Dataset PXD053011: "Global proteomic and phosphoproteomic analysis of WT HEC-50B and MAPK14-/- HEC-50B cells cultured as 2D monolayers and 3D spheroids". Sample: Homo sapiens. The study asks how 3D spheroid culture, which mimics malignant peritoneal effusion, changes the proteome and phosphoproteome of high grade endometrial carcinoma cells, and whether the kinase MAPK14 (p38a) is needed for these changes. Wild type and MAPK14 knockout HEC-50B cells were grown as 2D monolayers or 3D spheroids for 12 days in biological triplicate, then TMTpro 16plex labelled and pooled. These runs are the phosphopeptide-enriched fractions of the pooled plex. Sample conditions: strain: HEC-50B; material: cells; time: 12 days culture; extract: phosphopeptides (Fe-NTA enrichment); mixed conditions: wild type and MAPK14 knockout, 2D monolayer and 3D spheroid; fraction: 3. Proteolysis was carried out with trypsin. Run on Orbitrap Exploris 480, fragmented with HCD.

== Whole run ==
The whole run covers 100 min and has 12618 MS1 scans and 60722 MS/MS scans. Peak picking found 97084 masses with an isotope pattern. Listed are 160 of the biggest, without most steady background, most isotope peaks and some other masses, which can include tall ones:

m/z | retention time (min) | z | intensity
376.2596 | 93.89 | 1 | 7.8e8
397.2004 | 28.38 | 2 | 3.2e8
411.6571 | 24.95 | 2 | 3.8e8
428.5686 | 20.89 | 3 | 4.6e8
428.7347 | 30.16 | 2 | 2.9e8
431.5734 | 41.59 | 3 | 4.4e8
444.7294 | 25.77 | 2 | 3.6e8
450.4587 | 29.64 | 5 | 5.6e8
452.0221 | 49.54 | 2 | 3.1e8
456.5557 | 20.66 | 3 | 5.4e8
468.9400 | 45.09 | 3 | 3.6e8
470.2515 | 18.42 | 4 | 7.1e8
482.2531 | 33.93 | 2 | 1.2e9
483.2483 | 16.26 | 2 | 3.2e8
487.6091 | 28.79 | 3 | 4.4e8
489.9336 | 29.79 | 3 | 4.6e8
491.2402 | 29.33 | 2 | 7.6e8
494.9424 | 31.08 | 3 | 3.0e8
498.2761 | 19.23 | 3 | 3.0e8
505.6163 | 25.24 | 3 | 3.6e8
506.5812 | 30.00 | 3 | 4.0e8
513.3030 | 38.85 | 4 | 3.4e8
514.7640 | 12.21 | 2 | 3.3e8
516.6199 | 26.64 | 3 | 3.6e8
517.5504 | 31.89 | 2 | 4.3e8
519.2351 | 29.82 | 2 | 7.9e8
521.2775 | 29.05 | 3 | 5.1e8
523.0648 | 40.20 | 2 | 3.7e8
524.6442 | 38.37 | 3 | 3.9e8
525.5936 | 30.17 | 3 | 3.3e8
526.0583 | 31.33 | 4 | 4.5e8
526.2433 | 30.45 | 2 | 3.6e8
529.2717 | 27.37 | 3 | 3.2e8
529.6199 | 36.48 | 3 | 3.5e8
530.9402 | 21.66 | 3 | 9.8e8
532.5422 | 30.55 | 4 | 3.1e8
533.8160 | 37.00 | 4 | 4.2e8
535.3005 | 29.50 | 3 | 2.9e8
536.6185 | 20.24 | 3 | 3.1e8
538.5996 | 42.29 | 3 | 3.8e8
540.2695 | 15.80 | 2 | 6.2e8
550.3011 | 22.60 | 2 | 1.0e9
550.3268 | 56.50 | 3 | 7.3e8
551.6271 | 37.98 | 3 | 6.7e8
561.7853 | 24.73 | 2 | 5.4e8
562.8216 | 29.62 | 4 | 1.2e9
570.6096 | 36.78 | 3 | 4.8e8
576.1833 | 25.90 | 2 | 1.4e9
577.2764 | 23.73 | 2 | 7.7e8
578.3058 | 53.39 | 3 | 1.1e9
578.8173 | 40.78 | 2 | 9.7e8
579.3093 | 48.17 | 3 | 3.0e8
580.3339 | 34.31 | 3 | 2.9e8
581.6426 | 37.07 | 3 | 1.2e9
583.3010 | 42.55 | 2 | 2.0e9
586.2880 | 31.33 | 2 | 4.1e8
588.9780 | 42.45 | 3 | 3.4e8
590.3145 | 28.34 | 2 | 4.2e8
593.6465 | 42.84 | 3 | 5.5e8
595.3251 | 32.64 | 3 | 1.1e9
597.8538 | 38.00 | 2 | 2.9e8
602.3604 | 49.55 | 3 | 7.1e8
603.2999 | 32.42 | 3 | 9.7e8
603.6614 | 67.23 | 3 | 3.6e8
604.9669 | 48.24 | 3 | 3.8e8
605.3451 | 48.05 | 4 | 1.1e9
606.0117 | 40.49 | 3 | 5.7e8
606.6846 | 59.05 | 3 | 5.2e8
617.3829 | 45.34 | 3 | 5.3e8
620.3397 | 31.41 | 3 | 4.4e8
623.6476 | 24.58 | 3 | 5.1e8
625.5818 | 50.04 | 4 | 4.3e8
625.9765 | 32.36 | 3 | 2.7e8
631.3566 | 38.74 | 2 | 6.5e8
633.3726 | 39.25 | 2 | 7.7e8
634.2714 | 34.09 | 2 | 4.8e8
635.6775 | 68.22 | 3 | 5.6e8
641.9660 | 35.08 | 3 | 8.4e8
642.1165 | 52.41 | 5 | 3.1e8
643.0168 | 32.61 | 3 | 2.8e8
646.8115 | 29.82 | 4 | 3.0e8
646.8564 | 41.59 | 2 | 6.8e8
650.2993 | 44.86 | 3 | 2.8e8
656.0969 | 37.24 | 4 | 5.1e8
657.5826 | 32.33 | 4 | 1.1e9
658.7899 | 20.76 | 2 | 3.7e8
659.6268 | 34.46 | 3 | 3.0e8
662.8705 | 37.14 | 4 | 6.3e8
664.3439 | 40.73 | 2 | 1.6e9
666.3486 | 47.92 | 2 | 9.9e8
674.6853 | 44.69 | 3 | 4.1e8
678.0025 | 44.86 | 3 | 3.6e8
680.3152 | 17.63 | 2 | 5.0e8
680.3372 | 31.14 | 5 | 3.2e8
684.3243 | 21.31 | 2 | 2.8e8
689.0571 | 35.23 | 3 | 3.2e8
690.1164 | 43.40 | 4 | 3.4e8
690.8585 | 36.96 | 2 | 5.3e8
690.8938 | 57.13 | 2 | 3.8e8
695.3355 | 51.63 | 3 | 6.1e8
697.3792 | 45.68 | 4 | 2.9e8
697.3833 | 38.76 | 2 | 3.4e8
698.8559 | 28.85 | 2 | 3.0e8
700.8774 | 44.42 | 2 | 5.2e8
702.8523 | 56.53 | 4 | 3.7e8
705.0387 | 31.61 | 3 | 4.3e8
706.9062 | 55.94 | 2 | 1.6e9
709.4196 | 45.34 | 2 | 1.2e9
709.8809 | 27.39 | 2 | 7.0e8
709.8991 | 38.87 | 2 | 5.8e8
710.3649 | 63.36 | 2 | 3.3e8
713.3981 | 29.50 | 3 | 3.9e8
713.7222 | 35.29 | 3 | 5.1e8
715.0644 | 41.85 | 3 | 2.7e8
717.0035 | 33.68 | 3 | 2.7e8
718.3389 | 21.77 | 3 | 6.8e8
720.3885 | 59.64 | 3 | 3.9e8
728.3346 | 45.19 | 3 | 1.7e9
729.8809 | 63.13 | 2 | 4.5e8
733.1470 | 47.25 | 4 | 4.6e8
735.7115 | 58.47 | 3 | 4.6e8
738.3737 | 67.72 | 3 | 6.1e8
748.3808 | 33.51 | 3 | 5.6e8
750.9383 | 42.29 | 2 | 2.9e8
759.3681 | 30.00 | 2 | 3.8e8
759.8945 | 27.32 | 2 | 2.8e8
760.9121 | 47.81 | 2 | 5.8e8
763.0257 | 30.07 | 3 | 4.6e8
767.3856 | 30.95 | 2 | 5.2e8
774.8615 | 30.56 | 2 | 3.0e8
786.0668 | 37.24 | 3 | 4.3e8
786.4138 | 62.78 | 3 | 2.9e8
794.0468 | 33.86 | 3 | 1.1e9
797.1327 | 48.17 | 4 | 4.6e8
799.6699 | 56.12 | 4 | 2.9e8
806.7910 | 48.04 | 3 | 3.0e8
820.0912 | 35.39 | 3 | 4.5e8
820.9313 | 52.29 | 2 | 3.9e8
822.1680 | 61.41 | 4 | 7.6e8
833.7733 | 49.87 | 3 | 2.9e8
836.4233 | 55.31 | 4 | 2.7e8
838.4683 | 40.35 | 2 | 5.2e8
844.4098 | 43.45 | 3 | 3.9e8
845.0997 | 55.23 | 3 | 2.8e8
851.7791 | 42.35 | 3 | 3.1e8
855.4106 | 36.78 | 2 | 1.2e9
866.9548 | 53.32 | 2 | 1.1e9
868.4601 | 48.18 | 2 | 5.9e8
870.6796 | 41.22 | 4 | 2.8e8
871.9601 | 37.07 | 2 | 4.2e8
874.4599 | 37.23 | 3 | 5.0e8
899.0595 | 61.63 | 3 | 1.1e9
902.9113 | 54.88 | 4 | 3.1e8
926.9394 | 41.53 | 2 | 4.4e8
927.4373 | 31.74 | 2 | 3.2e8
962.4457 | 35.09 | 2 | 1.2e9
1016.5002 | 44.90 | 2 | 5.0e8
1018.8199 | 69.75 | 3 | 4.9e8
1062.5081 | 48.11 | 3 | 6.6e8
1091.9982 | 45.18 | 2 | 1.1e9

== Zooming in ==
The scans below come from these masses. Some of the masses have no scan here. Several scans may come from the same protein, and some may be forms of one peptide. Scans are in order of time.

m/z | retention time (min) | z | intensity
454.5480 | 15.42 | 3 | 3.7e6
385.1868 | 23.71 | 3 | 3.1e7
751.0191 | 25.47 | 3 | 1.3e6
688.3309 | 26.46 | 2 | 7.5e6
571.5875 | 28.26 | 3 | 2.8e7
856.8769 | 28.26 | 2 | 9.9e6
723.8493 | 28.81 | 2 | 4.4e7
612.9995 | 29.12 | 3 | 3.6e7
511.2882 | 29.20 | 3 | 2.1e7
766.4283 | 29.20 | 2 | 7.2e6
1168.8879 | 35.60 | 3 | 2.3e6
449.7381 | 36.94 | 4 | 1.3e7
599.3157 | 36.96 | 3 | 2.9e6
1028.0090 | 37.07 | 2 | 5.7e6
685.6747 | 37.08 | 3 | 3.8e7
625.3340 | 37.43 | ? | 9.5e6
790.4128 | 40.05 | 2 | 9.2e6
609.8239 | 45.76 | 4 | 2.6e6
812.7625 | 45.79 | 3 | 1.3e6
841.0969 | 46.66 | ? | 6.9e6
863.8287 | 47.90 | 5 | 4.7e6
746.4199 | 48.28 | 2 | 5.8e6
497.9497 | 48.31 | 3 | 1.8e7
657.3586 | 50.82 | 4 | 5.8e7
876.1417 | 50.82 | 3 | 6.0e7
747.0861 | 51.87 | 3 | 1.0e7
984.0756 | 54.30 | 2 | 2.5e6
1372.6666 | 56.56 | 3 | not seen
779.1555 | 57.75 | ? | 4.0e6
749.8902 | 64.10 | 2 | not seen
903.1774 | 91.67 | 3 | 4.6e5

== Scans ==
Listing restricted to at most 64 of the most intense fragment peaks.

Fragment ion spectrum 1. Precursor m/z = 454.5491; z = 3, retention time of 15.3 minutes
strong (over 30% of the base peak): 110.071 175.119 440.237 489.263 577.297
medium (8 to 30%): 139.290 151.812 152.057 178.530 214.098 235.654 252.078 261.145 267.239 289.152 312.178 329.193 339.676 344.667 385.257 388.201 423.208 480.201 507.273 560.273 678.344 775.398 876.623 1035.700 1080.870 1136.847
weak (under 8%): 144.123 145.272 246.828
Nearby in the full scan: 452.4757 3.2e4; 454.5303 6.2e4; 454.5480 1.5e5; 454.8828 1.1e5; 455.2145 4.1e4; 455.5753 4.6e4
Match: (tmtpro)-S(ph)DPTHQHR
Probability: 99%
From: Dual specificity tyrosine-phosphorylation-regulated kinase 1A (DYRK1A, Q13627)
Interpreted peaks: imm(H) = 110.071, y1 = 175.119, y4 2+ = 289.152, y2 = 312.178, y5 2+ = 339.676, y6 2+ = 388.201, y3-NH3 = 423.208, y3 = 440.237, b2-H3PO4 = 489.263, y4-NH3 = 560.273, y4 = 577.297, y5 = 678.344, y6 = 775.398

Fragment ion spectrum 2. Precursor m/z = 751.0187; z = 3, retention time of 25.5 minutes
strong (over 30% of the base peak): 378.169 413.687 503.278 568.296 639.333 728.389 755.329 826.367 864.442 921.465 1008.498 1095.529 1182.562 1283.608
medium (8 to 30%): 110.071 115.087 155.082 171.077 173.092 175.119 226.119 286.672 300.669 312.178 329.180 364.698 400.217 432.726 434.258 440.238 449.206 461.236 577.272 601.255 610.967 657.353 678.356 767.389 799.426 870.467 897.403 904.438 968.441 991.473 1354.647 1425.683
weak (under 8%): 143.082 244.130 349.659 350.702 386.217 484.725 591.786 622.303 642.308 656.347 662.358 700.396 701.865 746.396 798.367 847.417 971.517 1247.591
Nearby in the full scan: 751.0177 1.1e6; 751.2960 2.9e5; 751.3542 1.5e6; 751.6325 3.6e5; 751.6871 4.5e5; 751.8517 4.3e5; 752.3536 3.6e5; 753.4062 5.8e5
Match: (tmtpro)-ES(ph)PGAAATSSSGPQAQQHR
Probability: 99%
From: 7SK snRNA methylphosphate capping enzyme (MEPCE, Q7L2J0)
Interpreted peaks: imm(H) = 110.071, int AA-CO = 115.087, int AA = 143.082, int PG = 155.082, int AT = 173.092, y1 = 175.119, int PQ = 226.119, int AAT = 244.130, y2 = 312.178, y7 2+ = 432.726, b1 = 434.258, y3 = 440.238, y8 2+ = 461.236, b2-H3PO4 = 503.278, y4 = 568.296, y11 2+ = 591.786, b2 = 601.255, y5-NH3 = 622.303, y5 = 639.333, y12 2+ = 642.308, b4-H3PO4 = 657.353, b5-H3PO4 = 728.389, b4 = 755.329, y6 = 767.389, a5 = 798.367, b6-H3PO4 = 799.426, b5 = 826.367, y7-NH3 = 847.417, y7 = 864.442, b7-H3PO4 = 870.467, b6 = 897.403, y8-NH3 = 904.438, y8 = 921.465, b7 = 968.441, b8-H3PO4 = 971.517, y9-NH3 = 991.473, y9 = 1008.498, y10 = 1095.529, y11 = 1182.562, y12 = 1283.608, y13 = 1354.647, y14 = 1425.683

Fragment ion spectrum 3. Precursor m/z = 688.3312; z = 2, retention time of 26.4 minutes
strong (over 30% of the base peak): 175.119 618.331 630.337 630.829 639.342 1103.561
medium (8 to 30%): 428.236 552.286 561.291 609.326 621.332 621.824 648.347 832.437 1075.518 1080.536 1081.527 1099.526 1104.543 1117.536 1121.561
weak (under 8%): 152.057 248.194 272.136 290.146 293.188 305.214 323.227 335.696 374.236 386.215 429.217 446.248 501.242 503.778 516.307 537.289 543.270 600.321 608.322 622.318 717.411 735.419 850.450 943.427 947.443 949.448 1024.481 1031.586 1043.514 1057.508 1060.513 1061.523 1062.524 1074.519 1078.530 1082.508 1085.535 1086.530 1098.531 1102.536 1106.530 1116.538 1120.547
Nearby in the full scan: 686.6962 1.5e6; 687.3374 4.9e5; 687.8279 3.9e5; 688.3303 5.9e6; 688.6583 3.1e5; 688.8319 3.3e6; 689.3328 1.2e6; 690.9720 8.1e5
Match: (tmtpro)-S(ph)LTEDRDR
Probability: 80%
Alternatives: (tmtpro)-SLT(ph)EDRDR - 15%
Too few site-determining ions to place the modification firmly.
From: Eukaryotic translation initiation factor 4 gamma 1 (EIF4G1, Q04637)
Interpreted peaks (first sequence): y1 = 175.119, y2-H2O = 272.136, y2 = 290.146, intact tag = 305.214, y3-H2O = 428.236, y3-NH3 = 429.217, y3 = 446.248, y4-H2O = 543.270, b7-H3PO4 2+ = 552.286, precursor-H3PO4 2+ = 639.342, b4-H3PO4 = 717.411, b5-H3PO4 = 832.437, b6 = 1086.530, b7-H3PO4 = 1103.561

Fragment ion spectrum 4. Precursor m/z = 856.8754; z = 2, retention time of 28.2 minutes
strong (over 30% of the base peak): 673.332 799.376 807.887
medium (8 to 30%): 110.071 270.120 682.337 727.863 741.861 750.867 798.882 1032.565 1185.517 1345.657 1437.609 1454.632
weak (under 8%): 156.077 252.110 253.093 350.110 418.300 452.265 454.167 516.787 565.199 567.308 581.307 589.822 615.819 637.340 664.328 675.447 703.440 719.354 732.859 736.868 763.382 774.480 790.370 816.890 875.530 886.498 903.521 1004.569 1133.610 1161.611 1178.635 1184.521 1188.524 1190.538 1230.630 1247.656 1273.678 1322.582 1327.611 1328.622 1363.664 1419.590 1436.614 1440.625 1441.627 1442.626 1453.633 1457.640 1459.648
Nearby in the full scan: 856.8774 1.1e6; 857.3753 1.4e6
Match: (tmtpro)-LREAEEES(ph)DHN
Probability: 99%
From: Eukaryotic translation initiation factor 4 gamma 1 (EIF4G1, Q04637)
Interpreted peaks: imm(H) = 110.071, y2-H2O = 252.110, y2-NH3 = 253.093, y2 = 270.120, b1 = 418.300, b5 2+ = 452.265, y4-H3PO4 = 454.167, b6 2+ = 516.787, b7 2+ = 581.307, b8-H3PO4 2+ = 615.819, b9-H3PO4 2+ = 673.332, a3 = 675.447, b3 = 703.440, b10-H3PO4 2+ = 741.861, b4 = 774.480, precursor-H3PO4 2+ = 807.887, a5 = 875.530, b5-NH3 = 886.498, b5 = 903.521, a6 = 1004.569, b6 = 1032.565, a7 = 1133.610, b7 = 1161.611, b8-H3PO4 = 1230.630, b9-H3PO4 = 1345.657

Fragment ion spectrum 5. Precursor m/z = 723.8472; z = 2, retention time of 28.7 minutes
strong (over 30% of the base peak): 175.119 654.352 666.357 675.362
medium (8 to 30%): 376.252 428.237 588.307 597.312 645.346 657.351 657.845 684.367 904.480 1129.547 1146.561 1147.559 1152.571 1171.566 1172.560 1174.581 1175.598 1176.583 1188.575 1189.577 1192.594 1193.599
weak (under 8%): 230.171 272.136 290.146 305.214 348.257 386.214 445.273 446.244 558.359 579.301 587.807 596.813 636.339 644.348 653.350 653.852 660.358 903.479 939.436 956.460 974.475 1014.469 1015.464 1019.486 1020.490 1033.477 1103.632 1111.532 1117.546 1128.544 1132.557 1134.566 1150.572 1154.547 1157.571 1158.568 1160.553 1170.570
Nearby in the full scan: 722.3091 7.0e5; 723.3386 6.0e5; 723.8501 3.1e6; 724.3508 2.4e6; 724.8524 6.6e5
Match: (tmtpro)-AS(ph)LTEDRDR
Probability: 45%
Alternatives: (tmtpro)-ASLT(ph)EDRDR - 5%; something unlisted - 50%
Too few site-determining ions to place the modification firmly.
From: Eukaryotic translation initiation factor 4 gamma 1 (EIF4G1, Q04637), if the peptide is right
Interpreted peaks (first sequence): y1 = 175.119, y2-H2O = 272.136, y2 = 290.146, intact tag = 305.214, a1 = 348.257, b1 = 376.252, y3-H2O = 428.237, b2-H3PO4 = 445.273, y3 = 446.244, b3-H3PO4 = 558.359, b8-H3PO4 2+ = 587.807, b6-H3PO4 = 903.479

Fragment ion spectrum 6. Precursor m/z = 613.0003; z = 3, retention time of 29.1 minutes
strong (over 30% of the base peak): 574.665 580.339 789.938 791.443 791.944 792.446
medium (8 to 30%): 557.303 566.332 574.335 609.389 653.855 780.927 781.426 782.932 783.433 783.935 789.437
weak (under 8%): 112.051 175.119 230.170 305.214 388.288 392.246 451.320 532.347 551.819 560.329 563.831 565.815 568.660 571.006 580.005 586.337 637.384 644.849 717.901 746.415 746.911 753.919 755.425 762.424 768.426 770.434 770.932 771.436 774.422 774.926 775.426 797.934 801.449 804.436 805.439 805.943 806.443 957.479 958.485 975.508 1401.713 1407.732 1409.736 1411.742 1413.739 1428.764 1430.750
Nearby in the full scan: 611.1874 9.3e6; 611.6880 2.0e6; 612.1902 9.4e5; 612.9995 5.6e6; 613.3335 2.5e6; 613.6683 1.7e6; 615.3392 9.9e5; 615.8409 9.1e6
Match: (tmtpro)-SSLS(ph)RERGEK(tmtpro)
Probability: 50%
Alternatives: (tmtpro)-SS(ph)LSRERGEK(tmtpro) - 40%; something unlisted - 10%
Too few site-determining ions to place the modification firmly.
From: Eukaryotic translation initiation factor 4 gamma 1 (EIF4G1, Q04637)
Interpreted peaks (first sequence): intact tag = 305.214, b1 = 392.246, y1 = 451.320, b7-H3PO4 2+ = 551.819, y7-H3PO4 2+ = 574.335, precursor-H3PO4 3+ = 580.339, y3 = 637.384, b9-H3PO4 2+ = 644.849

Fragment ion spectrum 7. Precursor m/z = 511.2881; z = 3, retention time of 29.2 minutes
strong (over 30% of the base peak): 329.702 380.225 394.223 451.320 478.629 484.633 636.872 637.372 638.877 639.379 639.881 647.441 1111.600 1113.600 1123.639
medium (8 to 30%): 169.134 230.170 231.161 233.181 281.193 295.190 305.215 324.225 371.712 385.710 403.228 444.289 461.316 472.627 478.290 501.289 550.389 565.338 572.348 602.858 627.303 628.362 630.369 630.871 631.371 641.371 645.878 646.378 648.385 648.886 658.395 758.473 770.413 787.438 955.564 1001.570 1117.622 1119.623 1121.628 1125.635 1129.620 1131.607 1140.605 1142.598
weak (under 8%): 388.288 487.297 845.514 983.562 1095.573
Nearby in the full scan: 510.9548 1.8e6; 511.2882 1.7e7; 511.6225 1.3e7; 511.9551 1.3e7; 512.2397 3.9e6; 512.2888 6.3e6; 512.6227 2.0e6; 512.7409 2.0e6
Match: (tmtpro)-RQS(ph)EPVK(tmtpro)
Probability: 99%
From: Pleckstrin homology domain-containing family G member 2 (PLEKHG2, Q9H7P9)
Interpreted peaks: b1 2+ = 231.161, b2 2+ = 295.190, intact tag = 305.215, y3 2+ = 324.225, b3-H3PO4 2+ = 329.702, b4-H3PO4 2+ = 394.223, y1 = 451.320, b1 = 461.316, precursor-H3PO4 3+ = 478.629, y2 = 550.389, b2-NH3 = 572.348, y3 = 647.441, b3-H3PO4 = 658.395, y4-H2O = 758.473, b4-H3PO4 = 787.438, b6-H3PO4 = 983.562

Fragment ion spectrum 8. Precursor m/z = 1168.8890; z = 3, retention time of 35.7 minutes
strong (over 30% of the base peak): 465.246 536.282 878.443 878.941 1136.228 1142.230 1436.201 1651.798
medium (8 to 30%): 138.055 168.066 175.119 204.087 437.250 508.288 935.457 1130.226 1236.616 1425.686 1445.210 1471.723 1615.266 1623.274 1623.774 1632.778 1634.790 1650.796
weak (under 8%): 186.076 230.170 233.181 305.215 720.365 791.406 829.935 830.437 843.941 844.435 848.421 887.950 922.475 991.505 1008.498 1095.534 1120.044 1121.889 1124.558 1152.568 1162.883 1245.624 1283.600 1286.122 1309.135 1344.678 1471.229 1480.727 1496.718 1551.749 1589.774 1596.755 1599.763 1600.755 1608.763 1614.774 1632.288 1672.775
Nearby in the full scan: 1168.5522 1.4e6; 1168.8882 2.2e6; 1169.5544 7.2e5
Match: (tmtpro)-C(cam)APSAGSPAAAVGRES(ph)PGAAATSSSGPQAQQHR via the M+1 peak
Probability: 99%
From: 7SK snRNA methylphosphate capping enzyme (MEPCE, Q7L2J0)
Interpreted peaks: y1 = 175.119, intact tag = 305.215, a1 = 437.250, b1 = 465.246, a2 = 508.288, b2 = 536.282, b4 = 720.365, b5 = 791.406, b15 2+ = 843.941, b6 = 848.421, b16-H3PO4 2+ = 878.443, b16-H3PO4 2+ isotope = 878.941, b7 = 935.457, y9 = 1008.498, y10 = 1095.534, precursor-NH3 3+ = 1162.883, b11 = 1245.624, y12 = 1283.600, b12 = 1344.678, y14 = 1425.686, y32-H3PO4 2+ = 1471.229, y32-H3PO4 2+ isotope = 1471.723, y15 = 1496.718, b31 2+ = 1596.755, y17-H2O = 1632.778, y17 = 1650.796, y17 isotope = 1651.798

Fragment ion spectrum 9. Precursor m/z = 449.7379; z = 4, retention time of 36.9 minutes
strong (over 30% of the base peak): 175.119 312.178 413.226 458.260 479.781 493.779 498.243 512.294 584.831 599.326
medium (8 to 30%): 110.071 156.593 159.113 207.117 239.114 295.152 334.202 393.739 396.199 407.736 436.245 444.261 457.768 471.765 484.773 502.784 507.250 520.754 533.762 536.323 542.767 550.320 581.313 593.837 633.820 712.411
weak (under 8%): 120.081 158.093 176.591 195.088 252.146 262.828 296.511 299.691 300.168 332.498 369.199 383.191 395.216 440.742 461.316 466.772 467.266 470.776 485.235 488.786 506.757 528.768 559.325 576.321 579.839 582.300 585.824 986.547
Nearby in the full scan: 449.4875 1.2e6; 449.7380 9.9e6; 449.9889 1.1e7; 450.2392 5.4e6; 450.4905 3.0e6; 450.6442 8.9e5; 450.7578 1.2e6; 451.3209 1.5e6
Match: (tmtpro)-RHS(ph)FTALSVTHR
Probability: 99%
From: E3 ubiquitin-protein ligase SH3RF3 (SH3RF3, Q8TEJ3)
Interpreted peaks: imm(H) = 110.071, imm(F) = 120.081, y2 2+ = 156.593, y1-NH3 = 158.093, y1 = 175.119, y3 2+ = 207.117, int TH = 239.114, y2-NH3 = 295.152, b2 2+ = 299.691, y5 2+ = 300.168, y2 = 312.178, b3-H3PO4 2+ = 334.202, b3 2+ = 383.191, y3-H2O = 395.216, y3-NH3 = 396.199, b4-H3PO4 2+ = 407.736, y3 = 413.226, b5-H3PO4 2+ = 458.260, b1 = 461.316, b6-H3PO4 2+ = 493.779, b5-H2O 2+ = 498.243, b5 2+ = 507.250, y4 = 512.294, b6-H2O 2+ = 533.762, b6 2+ = 542.767, b7-H3PO4 2+ = 550.320, y5-H2O = 581.313, y5-NH3 = 582.300, b8-H3PO4 2+ = 593.837, y5 = 599.326, b8-H2O 2+ = 633.820, y6 = 712.411, b6-H3PO4 = 986.547

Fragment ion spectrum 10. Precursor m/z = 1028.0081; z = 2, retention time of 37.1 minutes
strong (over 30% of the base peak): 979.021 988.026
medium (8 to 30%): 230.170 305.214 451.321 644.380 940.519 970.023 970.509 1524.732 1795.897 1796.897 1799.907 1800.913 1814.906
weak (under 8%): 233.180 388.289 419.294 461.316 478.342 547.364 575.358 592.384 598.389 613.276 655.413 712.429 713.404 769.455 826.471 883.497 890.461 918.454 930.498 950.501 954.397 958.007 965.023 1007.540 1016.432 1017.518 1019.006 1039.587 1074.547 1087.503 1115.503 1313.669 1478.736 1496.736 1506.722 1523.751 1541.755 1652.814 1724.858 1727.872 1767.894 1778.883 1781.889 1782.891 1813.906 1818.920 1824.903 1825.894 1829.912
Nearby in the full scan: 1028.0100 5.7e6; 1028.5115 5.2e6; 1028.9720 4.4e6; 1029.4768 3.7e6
Match: (tmtpro)-RNS(ph)C(cam)NVGGGGGGFK(tmtpro)
Probability: 99%
From: 7SK snRNA methylphosphate capping enzyme (MEPCE, Q7L2J0)
Interpreted peaks: intact tag = 305.214, y1 = 451.321, b1 = 461.316, a2 = 547.364, b2 = 575.358, y2 = 598.389, b3-H3PO4 = 644.380, y3 = 655.413, y4 = 712.429, y5 = 769.455, y6 = 826.471, y7 = 883.497, b5-H3PO4 = 918.454, y8 = 940.519, precursor-H3PO4 2+ = 979.021, b5 = 1016.432, b6-H3PO4 = 1017.518, precursor-H2O 2+ = 1019.006, y9 = 1039.587, b7-H3PO4 = 1074.547, a6 = 1087.503, b6 = 1115.503, y11 = 1313.669, y13-H3PO4 = 1496.736, b13-H3PO4 = 1506.722

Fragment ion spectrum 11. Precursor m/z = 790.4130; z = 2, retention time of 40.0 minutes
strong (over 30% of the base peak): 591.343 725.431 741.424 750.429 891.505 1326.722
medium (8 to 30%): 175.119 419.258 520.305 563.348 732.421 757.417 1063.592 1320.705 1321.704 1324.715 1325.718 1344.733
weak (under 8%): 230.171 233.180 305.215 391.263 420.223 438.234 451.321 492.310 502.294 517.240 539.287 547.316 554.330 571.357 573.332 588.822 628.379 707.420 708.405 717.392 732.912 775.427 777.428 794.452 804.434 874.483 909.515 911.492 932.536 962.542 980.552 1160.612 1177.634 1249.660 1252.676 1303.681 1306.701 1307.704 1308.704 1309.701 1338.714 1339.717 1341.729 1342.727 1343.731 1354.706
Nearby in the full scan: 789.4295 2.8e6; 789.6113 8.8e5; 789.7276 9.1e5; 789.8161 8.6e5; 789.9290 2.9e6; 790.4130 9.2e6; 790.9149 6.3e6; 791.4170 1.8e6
Match: (tmtpro)-NTAPS(ph)PGPSVIR
Probability: 99%
From: Pleckstrin homology domain-containing family G member 2 (PLEKHG2, Q9H7P9)
Interpreted peaks: y1 = 175.119, intact tag = 305.215, a1 = 391.263, b1 = 419.258, int PGPSV = 438.234, a2 = 492.310, b2-H2O = 502.294, b2 = 520.305, y5-NH3 = 554.330, a3 = 563.348, y5 = 571.357, b3-H2O = 573.332, b3 = 591.343, y6 = 628.379, y7-H2O = 707.420, y7-NH3 = 708.405, y7 = 725.431, precursor-H3PO4 2+ = 741.424, b5-H3PO4 = 757.417, y8-H3PO4 = 794.452, y9-H3PO4 = 891.505, b7-H3PO4 = 911.492, y10-H3PO4 = 962.542, y11-H3PO4 = 1063.592

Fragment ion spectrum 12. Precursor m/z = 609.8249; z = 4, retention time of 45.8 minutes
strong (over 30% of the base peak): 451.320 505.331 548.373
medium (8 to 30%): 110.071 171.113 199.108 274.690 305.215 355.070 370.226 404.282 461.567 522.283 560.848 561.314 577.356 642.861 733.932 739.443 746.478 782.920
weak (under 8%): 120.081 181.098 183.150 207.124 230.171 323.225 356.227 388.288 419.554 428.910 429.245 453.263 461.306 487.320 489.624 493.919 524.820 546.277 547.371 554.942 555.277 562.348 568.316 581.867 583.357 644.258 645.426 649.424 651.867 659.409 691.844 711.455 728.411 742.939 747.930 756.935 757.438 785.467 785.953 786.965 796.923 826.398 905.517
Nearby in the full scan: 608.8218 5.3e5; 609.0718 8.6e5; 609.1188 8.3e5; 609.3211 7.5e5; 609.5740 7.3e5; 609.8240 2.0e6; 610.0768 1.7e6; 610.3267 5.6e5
Match: (tmtpro)-VTPHPS(ph)PRGS(ph)PLPTPK(tmtpro)
Probability: 99%
From: Serine/threonine-protein kinase BRSK2 (BRSK2, Q8IWQ3)
Interpreted peaks: imm(H) = 110.071, int TP-CO = 171.113, int TP-H2O = 181.098, int TP = 199.108, y2 2+ = 274.690, intact tag = 305.215, b4 2+ = 370.226, b1 = 404.282, b8 3+ = 419.554, y1 = 451.320, b6-H3PO4 2+ = 453.263, b2-H2O = 487.320, b2 = 505.331, y2 = 548.373, y3 = 649.424, b10-H3PO4 2+ = 691.844, b4 = 739.443, y4 = 746.478, b12-H3PO4 2+ = 796.923, b6-H3PO4 = 905.517

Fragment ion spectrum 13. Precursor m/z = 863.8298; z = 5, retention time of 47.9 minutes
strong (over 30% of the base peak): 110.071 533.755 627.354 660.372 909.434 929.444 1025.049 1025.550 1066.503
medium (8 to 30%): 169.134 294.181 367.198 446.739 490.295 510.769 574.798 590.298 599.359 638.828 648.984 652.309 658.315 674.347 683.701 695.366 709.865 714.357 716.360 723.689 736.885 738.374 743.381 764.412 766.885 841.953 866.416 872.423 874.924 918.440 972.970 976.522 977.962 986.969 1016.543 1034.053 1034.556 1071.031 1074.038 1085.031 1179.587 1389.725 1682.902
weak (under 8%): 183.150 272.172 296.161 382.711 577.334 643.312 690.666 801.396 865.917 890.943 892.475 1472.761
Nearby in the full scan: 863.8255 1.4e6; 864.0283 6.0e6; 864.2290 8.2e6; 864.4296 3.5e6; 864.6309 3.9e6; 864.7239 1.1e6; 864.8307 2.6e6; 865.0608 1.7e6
Match: (tmtpro)-GQHHQQQQAAGGSESHPVPPTAPLT(ph)PLLHGEGASQQPR
Probability: 99%
From: 7SK snRNA methylphosphate capping enzyme (MEPCE, Q7L2J0)
Interpreted peaks: imm(H) = 110.071, y2 = 272.172, int PVP = 294.181, int PPT = 296.161, int PPTA = 367.198, b4 2+ = 382.711, b5 2+ = 446.739, b2 = 490.295, b6 2+ = 510.769, y10 2+ = 533.755, b7 2+ = 574.798, int PPTAPL = 577.334, y11 2+ = 590.298, a3 = 599.359, b3 = 627.354, b8 2+ = 638.828, b16 3+ = 658.315, b9 2+ = 674.347, b17 3+ = 690.666, y13 2+ = 695.366, b10 2+ = 709.865, y20 3+ = 716.360, b18 3+ = 723.689, y14-H3PO4 2+ = 736.885, b11 2+ = 738.374, y7 = 743.381, b4 = 764.412, b12 2+ = 766.885, b13-H2O 2+ = 801.396, y16-H3PO4 2+ = 841.953, b14-H2O 2+ = 865.917, b14-NH3 2+ = 866.416, y8 = 872.423, b14 2+ = 874.924, y16 2+ = 890.943, b5 = 892.475, b15-H2O 2+ = 909.434, b15 2+ = 918.440, y9 = 929.444, y19-H3PO4 2+ = 976.522, b16-H2O 2+ = 977.962, b16 2+ = 986.969, y20-H3PO4 2+ = 1025.049, y20-H3PO4 2+ isotope = 1025.550, y10 = 1066.503, y20 2+ = 1074.038, b18 2+ = 1085.031, y11 = 1179.587, y13 = 1389.725, y14-H3PO4 = 1472.761, y16-H3PO4 = 1682.902

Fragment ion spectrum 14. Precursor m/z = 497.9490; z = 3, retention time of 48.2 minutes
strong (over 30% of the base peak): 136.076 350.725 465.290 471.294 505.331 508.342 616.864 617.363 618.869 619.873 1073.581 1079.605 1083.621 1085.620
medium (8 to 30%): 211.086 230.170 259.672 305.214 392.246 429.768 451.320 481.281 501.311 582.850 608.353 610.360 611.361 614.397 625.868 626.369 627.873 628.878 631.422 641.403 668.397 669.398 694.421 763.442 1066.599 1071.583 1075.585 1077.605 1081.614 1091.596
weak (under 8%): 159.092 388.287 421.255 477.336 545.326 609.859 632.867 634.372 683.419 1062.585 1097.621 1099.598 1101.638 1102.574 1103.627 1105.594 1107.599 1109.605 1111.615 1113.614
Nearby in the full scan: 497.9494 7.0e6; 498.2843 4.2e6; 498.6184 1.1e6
Match: (tmtpro)-GRLS(ph)WGK(tmtpro)
Probability: 99%
From: Eukaryotic translation initiation factor 4 gamma 1 (EIF4G1, Q04637)
Interpreted peaks: imm(W) = 159.092, b2 2+ = 259.672, intact tag = 305.214, b4-H3PO4 2+ = 350.725, y1 = 451.320, precursor-H3PO4 3+ = 465.290, b2-NH3 = 501.311, y2 = 508.342, b3-NH3 = 614.397, b3 = 631.422, y3 = 694.421, y4-H3PO4 = 763.442

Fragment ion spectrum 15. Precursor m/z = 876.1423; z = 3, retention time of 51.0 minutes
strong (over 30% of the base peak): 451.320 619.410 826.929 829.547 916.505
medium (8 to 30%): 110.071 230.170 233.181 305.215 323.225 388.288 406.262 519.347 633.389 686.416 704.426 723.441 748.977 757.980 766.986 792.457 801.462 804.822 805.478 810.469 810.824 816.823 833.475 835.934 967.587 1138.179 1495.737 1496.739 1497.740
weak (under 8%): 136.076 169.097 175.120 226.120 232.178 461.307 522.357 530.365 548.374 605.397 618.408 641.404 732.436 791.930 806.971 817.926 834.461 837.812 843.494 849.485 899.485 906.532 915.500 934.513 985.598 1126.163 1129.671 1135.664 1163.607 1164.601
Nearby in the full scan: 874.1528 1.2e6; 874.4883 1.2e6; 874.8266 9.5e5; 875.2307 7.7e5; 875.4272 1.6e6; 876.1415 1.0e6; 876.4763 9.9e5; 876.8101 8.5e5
Match: (tmtpro)-TLNAET(ph)PK(tmtpro)SS(ph)PLPAK(tmtpro)
Probability: 85%
Alternatives: (tmtpro)-TLNAET(ph)PK(tmtpro)S(ph)SPLPAK(tmtpro) - 15%
Too few site-determining ions to place the modification firmly.
From: 7SK snRNA methylphosphate capping enzyme (MEPCE, Q7L2J0)
Interpreted peaks (first sequence): int PA = 169.097, intact tag = 305.215, b1 = 406.262, y1 = 451.320, b2 = 519.347, y2 = 522.357, int PK(tmtpro) = 530.365, a3 = 605.397, y3 = 619.410, b3 = 633.389, b4-H2O = 686.416, b4 = 704.426, b8-H3PO4 2+ = 723.441, y9-H3PO4 2+ = 757.980, a5 = 805.478, y9 2+ = 806.971, y5 = 829.547, b5 = 833.475, b6-H3PO4 = 916.505, y7-H3PO4 = 985.598

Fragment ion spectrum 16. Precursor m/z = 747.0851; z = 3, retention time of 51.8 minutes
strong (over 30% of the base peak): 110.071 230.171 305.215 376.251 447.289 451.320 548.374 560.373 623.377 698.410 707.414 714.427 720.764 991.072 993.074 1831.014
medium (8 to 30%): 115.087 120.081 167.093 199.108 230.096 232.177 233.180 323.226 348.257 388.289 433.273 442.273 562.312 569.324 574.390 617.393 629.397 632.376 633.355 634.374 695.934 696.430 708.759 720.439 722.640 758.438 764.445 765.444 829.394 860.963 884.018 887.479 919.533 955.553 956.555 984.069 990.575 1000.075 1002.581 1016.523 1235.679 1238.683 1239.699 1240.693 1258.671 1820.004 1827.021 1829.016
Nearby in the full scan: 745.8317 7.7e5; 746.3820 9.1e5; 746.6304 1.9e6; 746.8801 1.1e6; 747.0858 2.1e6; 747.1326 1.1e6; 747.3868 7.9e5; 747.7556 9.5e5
Match: (tmtpro)-AALS(ph)EEELEK(tmtpro)K(tmtpro)
Probability: 99%
From: Eukaryotic translation initiation factor 4 gamma 1 (EIF4G1, Q04637)
Interpreted peaks: intact tag = 305.215, a1 = 348.257, b1 = 376.251, b2 = 447.289, y1 = 451.320, b3 = 560.373, b4-H3PO4 = 629.397, precursor-H3PO4 3+ = 714.427, b5-H3PO4 = 758.438, b6-H3PO4 = 887.479, b7-H3PO4 = 1016.523, b9-H3PO4 = 1258.671

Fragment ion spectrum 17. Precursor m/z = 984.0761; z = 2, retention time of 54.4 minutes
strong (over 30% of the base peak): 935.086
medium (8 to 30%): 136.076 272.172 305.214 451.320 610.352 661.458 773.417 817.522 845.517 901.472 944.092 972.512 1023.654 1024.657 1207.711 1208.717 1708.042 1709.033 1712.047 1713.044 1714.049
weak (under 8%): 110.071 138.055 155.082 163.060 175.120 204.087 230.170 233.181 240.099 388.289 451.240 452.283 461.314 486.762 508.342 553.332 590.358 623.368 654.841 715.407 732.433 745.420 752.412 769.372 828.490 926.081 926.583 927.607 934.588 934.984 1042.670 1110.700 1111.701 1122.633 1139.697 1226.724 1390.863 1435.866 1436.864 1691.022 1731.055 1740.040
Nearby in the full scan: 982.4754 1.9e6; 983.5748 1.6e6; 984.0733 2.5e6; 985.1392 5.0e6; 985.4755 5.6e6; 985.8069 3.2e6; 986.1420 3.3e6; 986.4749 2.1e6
Match: (tmtpro)-REAALPPVS(ph)PLK(tmtpro) via the M+1 peak
Probability: 99%
From: Eukaryotic translation initiation factor 4 gamma 1 (EIF4G1, Q04637)
Interpreted peaks: intact tag = 305.214, y1 = 451.320, b1 = 461.314, b2 = 590.358, y3 = 661.458, b4-NH3 = 715.407, b4 = 732.433, a5 = 817.522, b5-NH3 = 828.490, b5 = 845.517, precursor-H3PO4 2+ = 934.588, precursor-H3PO4 2+ isotope = 935.086, y7-H3PO4 = 1023.654, y7-H3PO4 isotope = 1024.657, b9-H3PO4 = 1207.711, b9-H3PO4 isotope = 1208.717

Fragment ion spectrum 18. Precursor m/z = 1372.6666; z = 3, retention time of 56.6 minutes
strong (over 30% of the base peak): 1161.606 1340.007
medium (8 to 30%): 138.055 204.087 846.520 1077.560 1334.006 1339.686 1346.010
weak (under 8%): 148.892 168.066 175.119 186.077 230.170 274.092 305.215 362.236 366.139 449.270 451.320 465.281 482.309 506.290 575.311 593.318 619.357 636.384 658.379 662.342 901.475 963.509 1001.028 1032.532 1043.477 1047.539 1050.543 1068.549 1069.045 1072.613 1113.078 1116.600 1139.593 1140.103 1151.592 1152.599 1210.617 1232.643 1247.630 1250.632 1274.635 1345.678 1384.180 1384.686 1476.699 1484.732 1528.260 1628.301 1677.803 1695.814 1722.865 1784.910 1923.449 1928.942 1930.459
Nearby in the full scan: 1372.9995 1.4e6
Match: (tmtpro)-GSGSS(ph)TSLSTVGSEGDPAPGPTPAC(cam)SASRPEPLPGPPIR via the M+1 peak
Probability: 40%
Alternatives: (tmtpro)-GSGS(ph)STSLSTVGSEGDPAPGPTPAC(cam)SASRPEPLPGPPIR via the M+1 peak - 15%; (tmtpro)-GSGSSTSLST(ph)VGSEGDPAPGPTPAC(cam)SASRPEPLPGPPIR via the M+1 peak - 15%; (tmtpro)-GSGSST(ph)SLSTVGSEGDPAPGPTPAC(cam)SASRPEPLPGPPIR via the M+1 peak - 15%; something unlisted - 15%
Too few site-determining ions to place the modification firmly.
From: Pleckstrin homology domain-containing family G member 2 (PLEKHG2, Q9H7P9)
Interpreted peaks (first sequence): y1 = 175.119, intact tag = 305.215, b1 = 362.236, b2 = 449.270, y4-NH3 = 465.281, y4 = 482.309, b3 = 506.290, b4-H2O = 575.311, b4 = 593.318, y6-NH3 = 619.357, y6 = 636.384, y12 2+ = 658.379, b5-H3PO4 = 662.342, y8 = 846.520, y17 2+ = 901.475, b8-H3PO4 = 963.509, b8-H2O = 1043.477, b9-H3PO4 = 1050.543, y21-H2O 2+ = 1068.549, y21-NH3 2+ = 1069.045, y10 = 1072.613, y21 2+ = 1077.560, y22 2+ = 1113.078, b10-H3PO4 = 1151.592, y23-H2O 2+ = 1152.599, y23 2+ = 1161.606, y24-NH3 2+ = 1210.617, y25 2+ = 1247.630, y28 2+ = 1384.180, y28 2+ isotope = 1384.686, b16-H3PO4 = 1695.814, y17-NH3 = 1784.910

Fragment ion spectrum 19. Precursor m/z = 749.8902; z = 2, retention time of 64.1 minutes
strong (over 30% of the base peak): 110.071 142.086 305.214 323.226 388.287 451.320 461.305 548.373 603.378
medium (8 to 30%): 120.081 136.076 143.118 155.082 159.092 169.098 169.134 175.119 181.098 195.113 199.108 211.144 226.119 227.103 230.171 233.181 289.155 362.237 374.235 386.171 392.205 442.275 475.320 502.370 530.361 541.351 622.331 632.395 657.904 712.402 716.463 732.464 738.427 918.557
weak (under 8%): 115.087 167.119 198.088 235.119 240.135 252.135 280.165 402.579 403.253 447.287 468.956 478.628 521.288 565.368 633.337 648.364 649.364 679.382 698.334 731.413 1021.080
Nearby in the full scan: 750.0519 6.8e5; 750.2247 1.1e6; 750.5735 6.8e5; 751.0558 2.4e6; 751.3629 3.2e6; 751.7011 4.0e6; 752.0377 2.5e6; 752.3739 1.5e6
Match: unassigned

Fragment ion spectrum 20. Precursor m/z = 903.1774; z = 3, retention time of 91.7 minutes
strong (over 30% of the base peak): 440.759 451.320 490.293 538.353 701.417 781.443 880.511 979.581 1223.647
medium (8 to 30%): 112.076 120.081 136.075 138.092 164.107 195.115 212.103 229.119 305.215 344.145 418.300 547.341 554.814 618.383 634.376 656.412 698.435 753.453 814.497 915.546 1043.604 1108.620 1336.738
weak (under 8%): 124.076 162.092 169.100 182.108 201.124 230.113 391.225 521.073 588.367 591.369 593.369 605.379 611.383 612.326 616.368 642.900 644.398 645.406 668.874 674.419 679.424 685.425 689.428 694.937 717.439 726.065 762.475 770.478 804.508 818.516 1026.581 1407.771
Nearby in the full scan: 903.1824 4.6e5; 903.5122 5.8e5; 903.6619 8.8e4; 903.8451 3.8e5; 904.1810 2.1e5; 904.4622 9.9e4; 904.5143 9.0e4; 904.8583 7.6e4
Match: (tmtpro)-IESFVVEDIATGVQTLYSK(tmtpro)
Probability: 99%
From: Antiviral innate immune response receptor RIG-I (RIGI, O95786)
Interpreted peaks: imm(F) = 120.081, imm(Y) = 136.075, int VE-CO = 201.124, int QT-H2O = 212.103, int VE = 229.119, int QT = 230.113, intact tag = 305.215, int VED = 344.145, b1 = 418.300, y1 = 451.320, y2 = 538.353, b2 = 547.341, b3-H2O = 616.368, b3 = 634.376, y3 = 701.417, a4 = 753.453, b4 = 781.443, y4 = 814.497, b5 = 880.511, y5 = 915.546, b6 = 979.581, y6-NH3 = 1026.581, y6 = 1043.604, b7 = 1108.620, b8 = 1223.647, b9 = 1336.738, b10 = 1407.771

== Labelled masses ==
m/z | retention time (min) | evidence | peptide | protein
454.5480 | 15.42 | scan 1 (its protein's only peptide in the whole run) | (tmtpro)-S(ph)DPTHQHR | DYRK1A (rests on one peptide)
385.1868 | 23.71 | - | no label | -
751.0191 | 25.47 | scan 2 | (tmtpro)-ES(ph)PGAAATSSSGPQAQQHR | MEPCE
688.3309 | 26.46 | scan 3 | (tmtpro)-S(ph)LTEDRDR (site uncertain) | EIF4G1
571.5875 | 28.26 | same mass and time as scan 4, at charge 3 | (tmtpro)-LREAEEES(ph)DHN | EIF4G1
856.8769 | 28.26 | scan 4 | (tmtpro)-LREAEEES(ph)DHN | EIF4G1
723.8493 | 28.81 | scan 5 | (tmtpro)-AS(ph)LTEDRDR (only a guess) | EIF4G1, if the peptide is right
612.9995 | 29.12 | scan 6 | (tmtpro)-SSLS(ph)RERGEK(tmtpro) (site uncertain) | EIF4G1
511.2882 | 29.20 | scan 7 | (tmtpro)-RQS(ph)EPVK(tmtpro) | PLEKHG2
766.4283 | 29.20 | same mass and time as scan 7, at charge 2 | (tmtpro)-RQS(ph)EPVK(tmtpro) | PLEKHG2
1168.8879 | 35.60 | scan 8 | (tmtpro)-C(cam)APSAGSPAAAVGRES(ph)PGAAATSSSGPQAQQHR via the M+1 peak | MEPCE
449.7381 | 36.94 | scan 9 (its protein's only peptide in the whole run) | (tmtpro)-RHS(ph)FTALSVTHR | SH3RF3 (rests on one peptide)
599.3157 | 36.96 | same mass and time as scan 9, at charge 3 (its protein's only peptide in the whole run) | (tmtpro)-RHS(ph)FTALSVTHR | SH3RF3 (rests on one peptide)
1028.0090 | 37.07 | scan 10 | (tmtpro)-RNS(ph)C(cam)NVGGGGGGFK(tmtpro) | MEPCE
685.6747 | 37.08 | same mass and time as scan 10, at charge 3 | (tmtpro)-RNS(ph)C(cam)NVGGGGGGFK(tmtpro) | MEPCE
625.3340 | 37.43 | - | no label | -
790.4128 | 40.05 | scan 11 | (tmtpro)-NTAPS(ph)PGPSVIR | PLEKHG2
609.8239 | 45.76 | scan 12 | (tmtpro)-VTPHPS(ph)PRGS(ph)PLPTPK(tmtpro) | BRSK2
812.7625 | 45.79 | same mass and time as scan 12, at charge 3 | (tmtpro)-VTPHPS(ph)PRGS(ph)PLPTPK(tmtpro) | BRSK2
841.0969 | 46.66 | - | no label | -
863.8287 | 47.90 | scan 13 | (tmtpro)-GQHHQQQQAAGGSESHPVPPTAPLT(ph)PLLHGEGASQQPR | MEPCE
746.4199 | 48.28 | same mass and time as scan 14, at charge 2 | (tmtpro)-GRLS(ph)WGK(tmtpro) | EIF4G1
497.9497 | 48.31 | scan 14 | (tmtpro)-GRLS(ph)WGK(tmtpro) | EIF4G1
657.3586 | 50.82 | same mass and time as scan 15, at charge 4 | (tmtpro)-TLNAET(ph)PK(tmtpro)SS(ph)PLPAK(tmtpro) (site uncertain) | MEPCE
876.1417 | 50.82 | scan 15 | (tmtpro)-TLNAET(ph)PK(tmtpro)SS(ph)PLPAK(tmtpro) (site uncertain) | MEPCE
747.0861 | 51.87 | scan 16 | (tmtpro)-AALS(ph)EEELEK(tmtpro)K(tmtpro) | EIF4G1
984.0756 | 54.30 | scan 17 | (tmtpro)-REAALPPVS(ph)PLK(tmtpro) via the M+1 peak | EIF4G1
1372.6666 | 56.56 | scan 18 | (tmtpro)-GSGSS(ph)TSLSTVGSEGDPAPGPTPAC(cam)SASRPEPLPGPPIR via the M+1 peak (site uncertain) | PLEKHG2
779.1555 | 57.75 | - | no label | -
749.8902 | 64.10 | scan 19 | no label | -
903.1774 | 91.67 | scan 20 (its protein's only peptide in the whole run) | (tmtpro)-IESFVVEDIATGVQTLYSK(tmtpro) | RIGI (rests on one peptide)

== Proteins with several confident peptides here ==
- Scans 2, 8, 10, 13 and 15: 5 peptides of 7SK snRNA methylphosphate capping enzyme (MEPCE, Q7L2J0). These scans cover residues 54-86, 150-163, 208-222 and 267-304 of its 689 residues.
- Scans 3, 4, 6, 14, 16 and 17: 6 peptides of Eukaryotic translation initiation factor 4 gamma 1 (EIF4G1, Q04637). These scans cover residues 1089-1095, 1144-1153, 1209-1216, 1223-1245 and 1589-1599 of its 1599 residues. Scan 5 may belong here too.
- Scans 7, 11 and 18: 3 peptides of Pleckstrin homology domain-containing family G member 2 (PLEKHG2, Q9H7P9). These scans cover residues 48-86, 465-476 and 480-486 of its 1386 residues.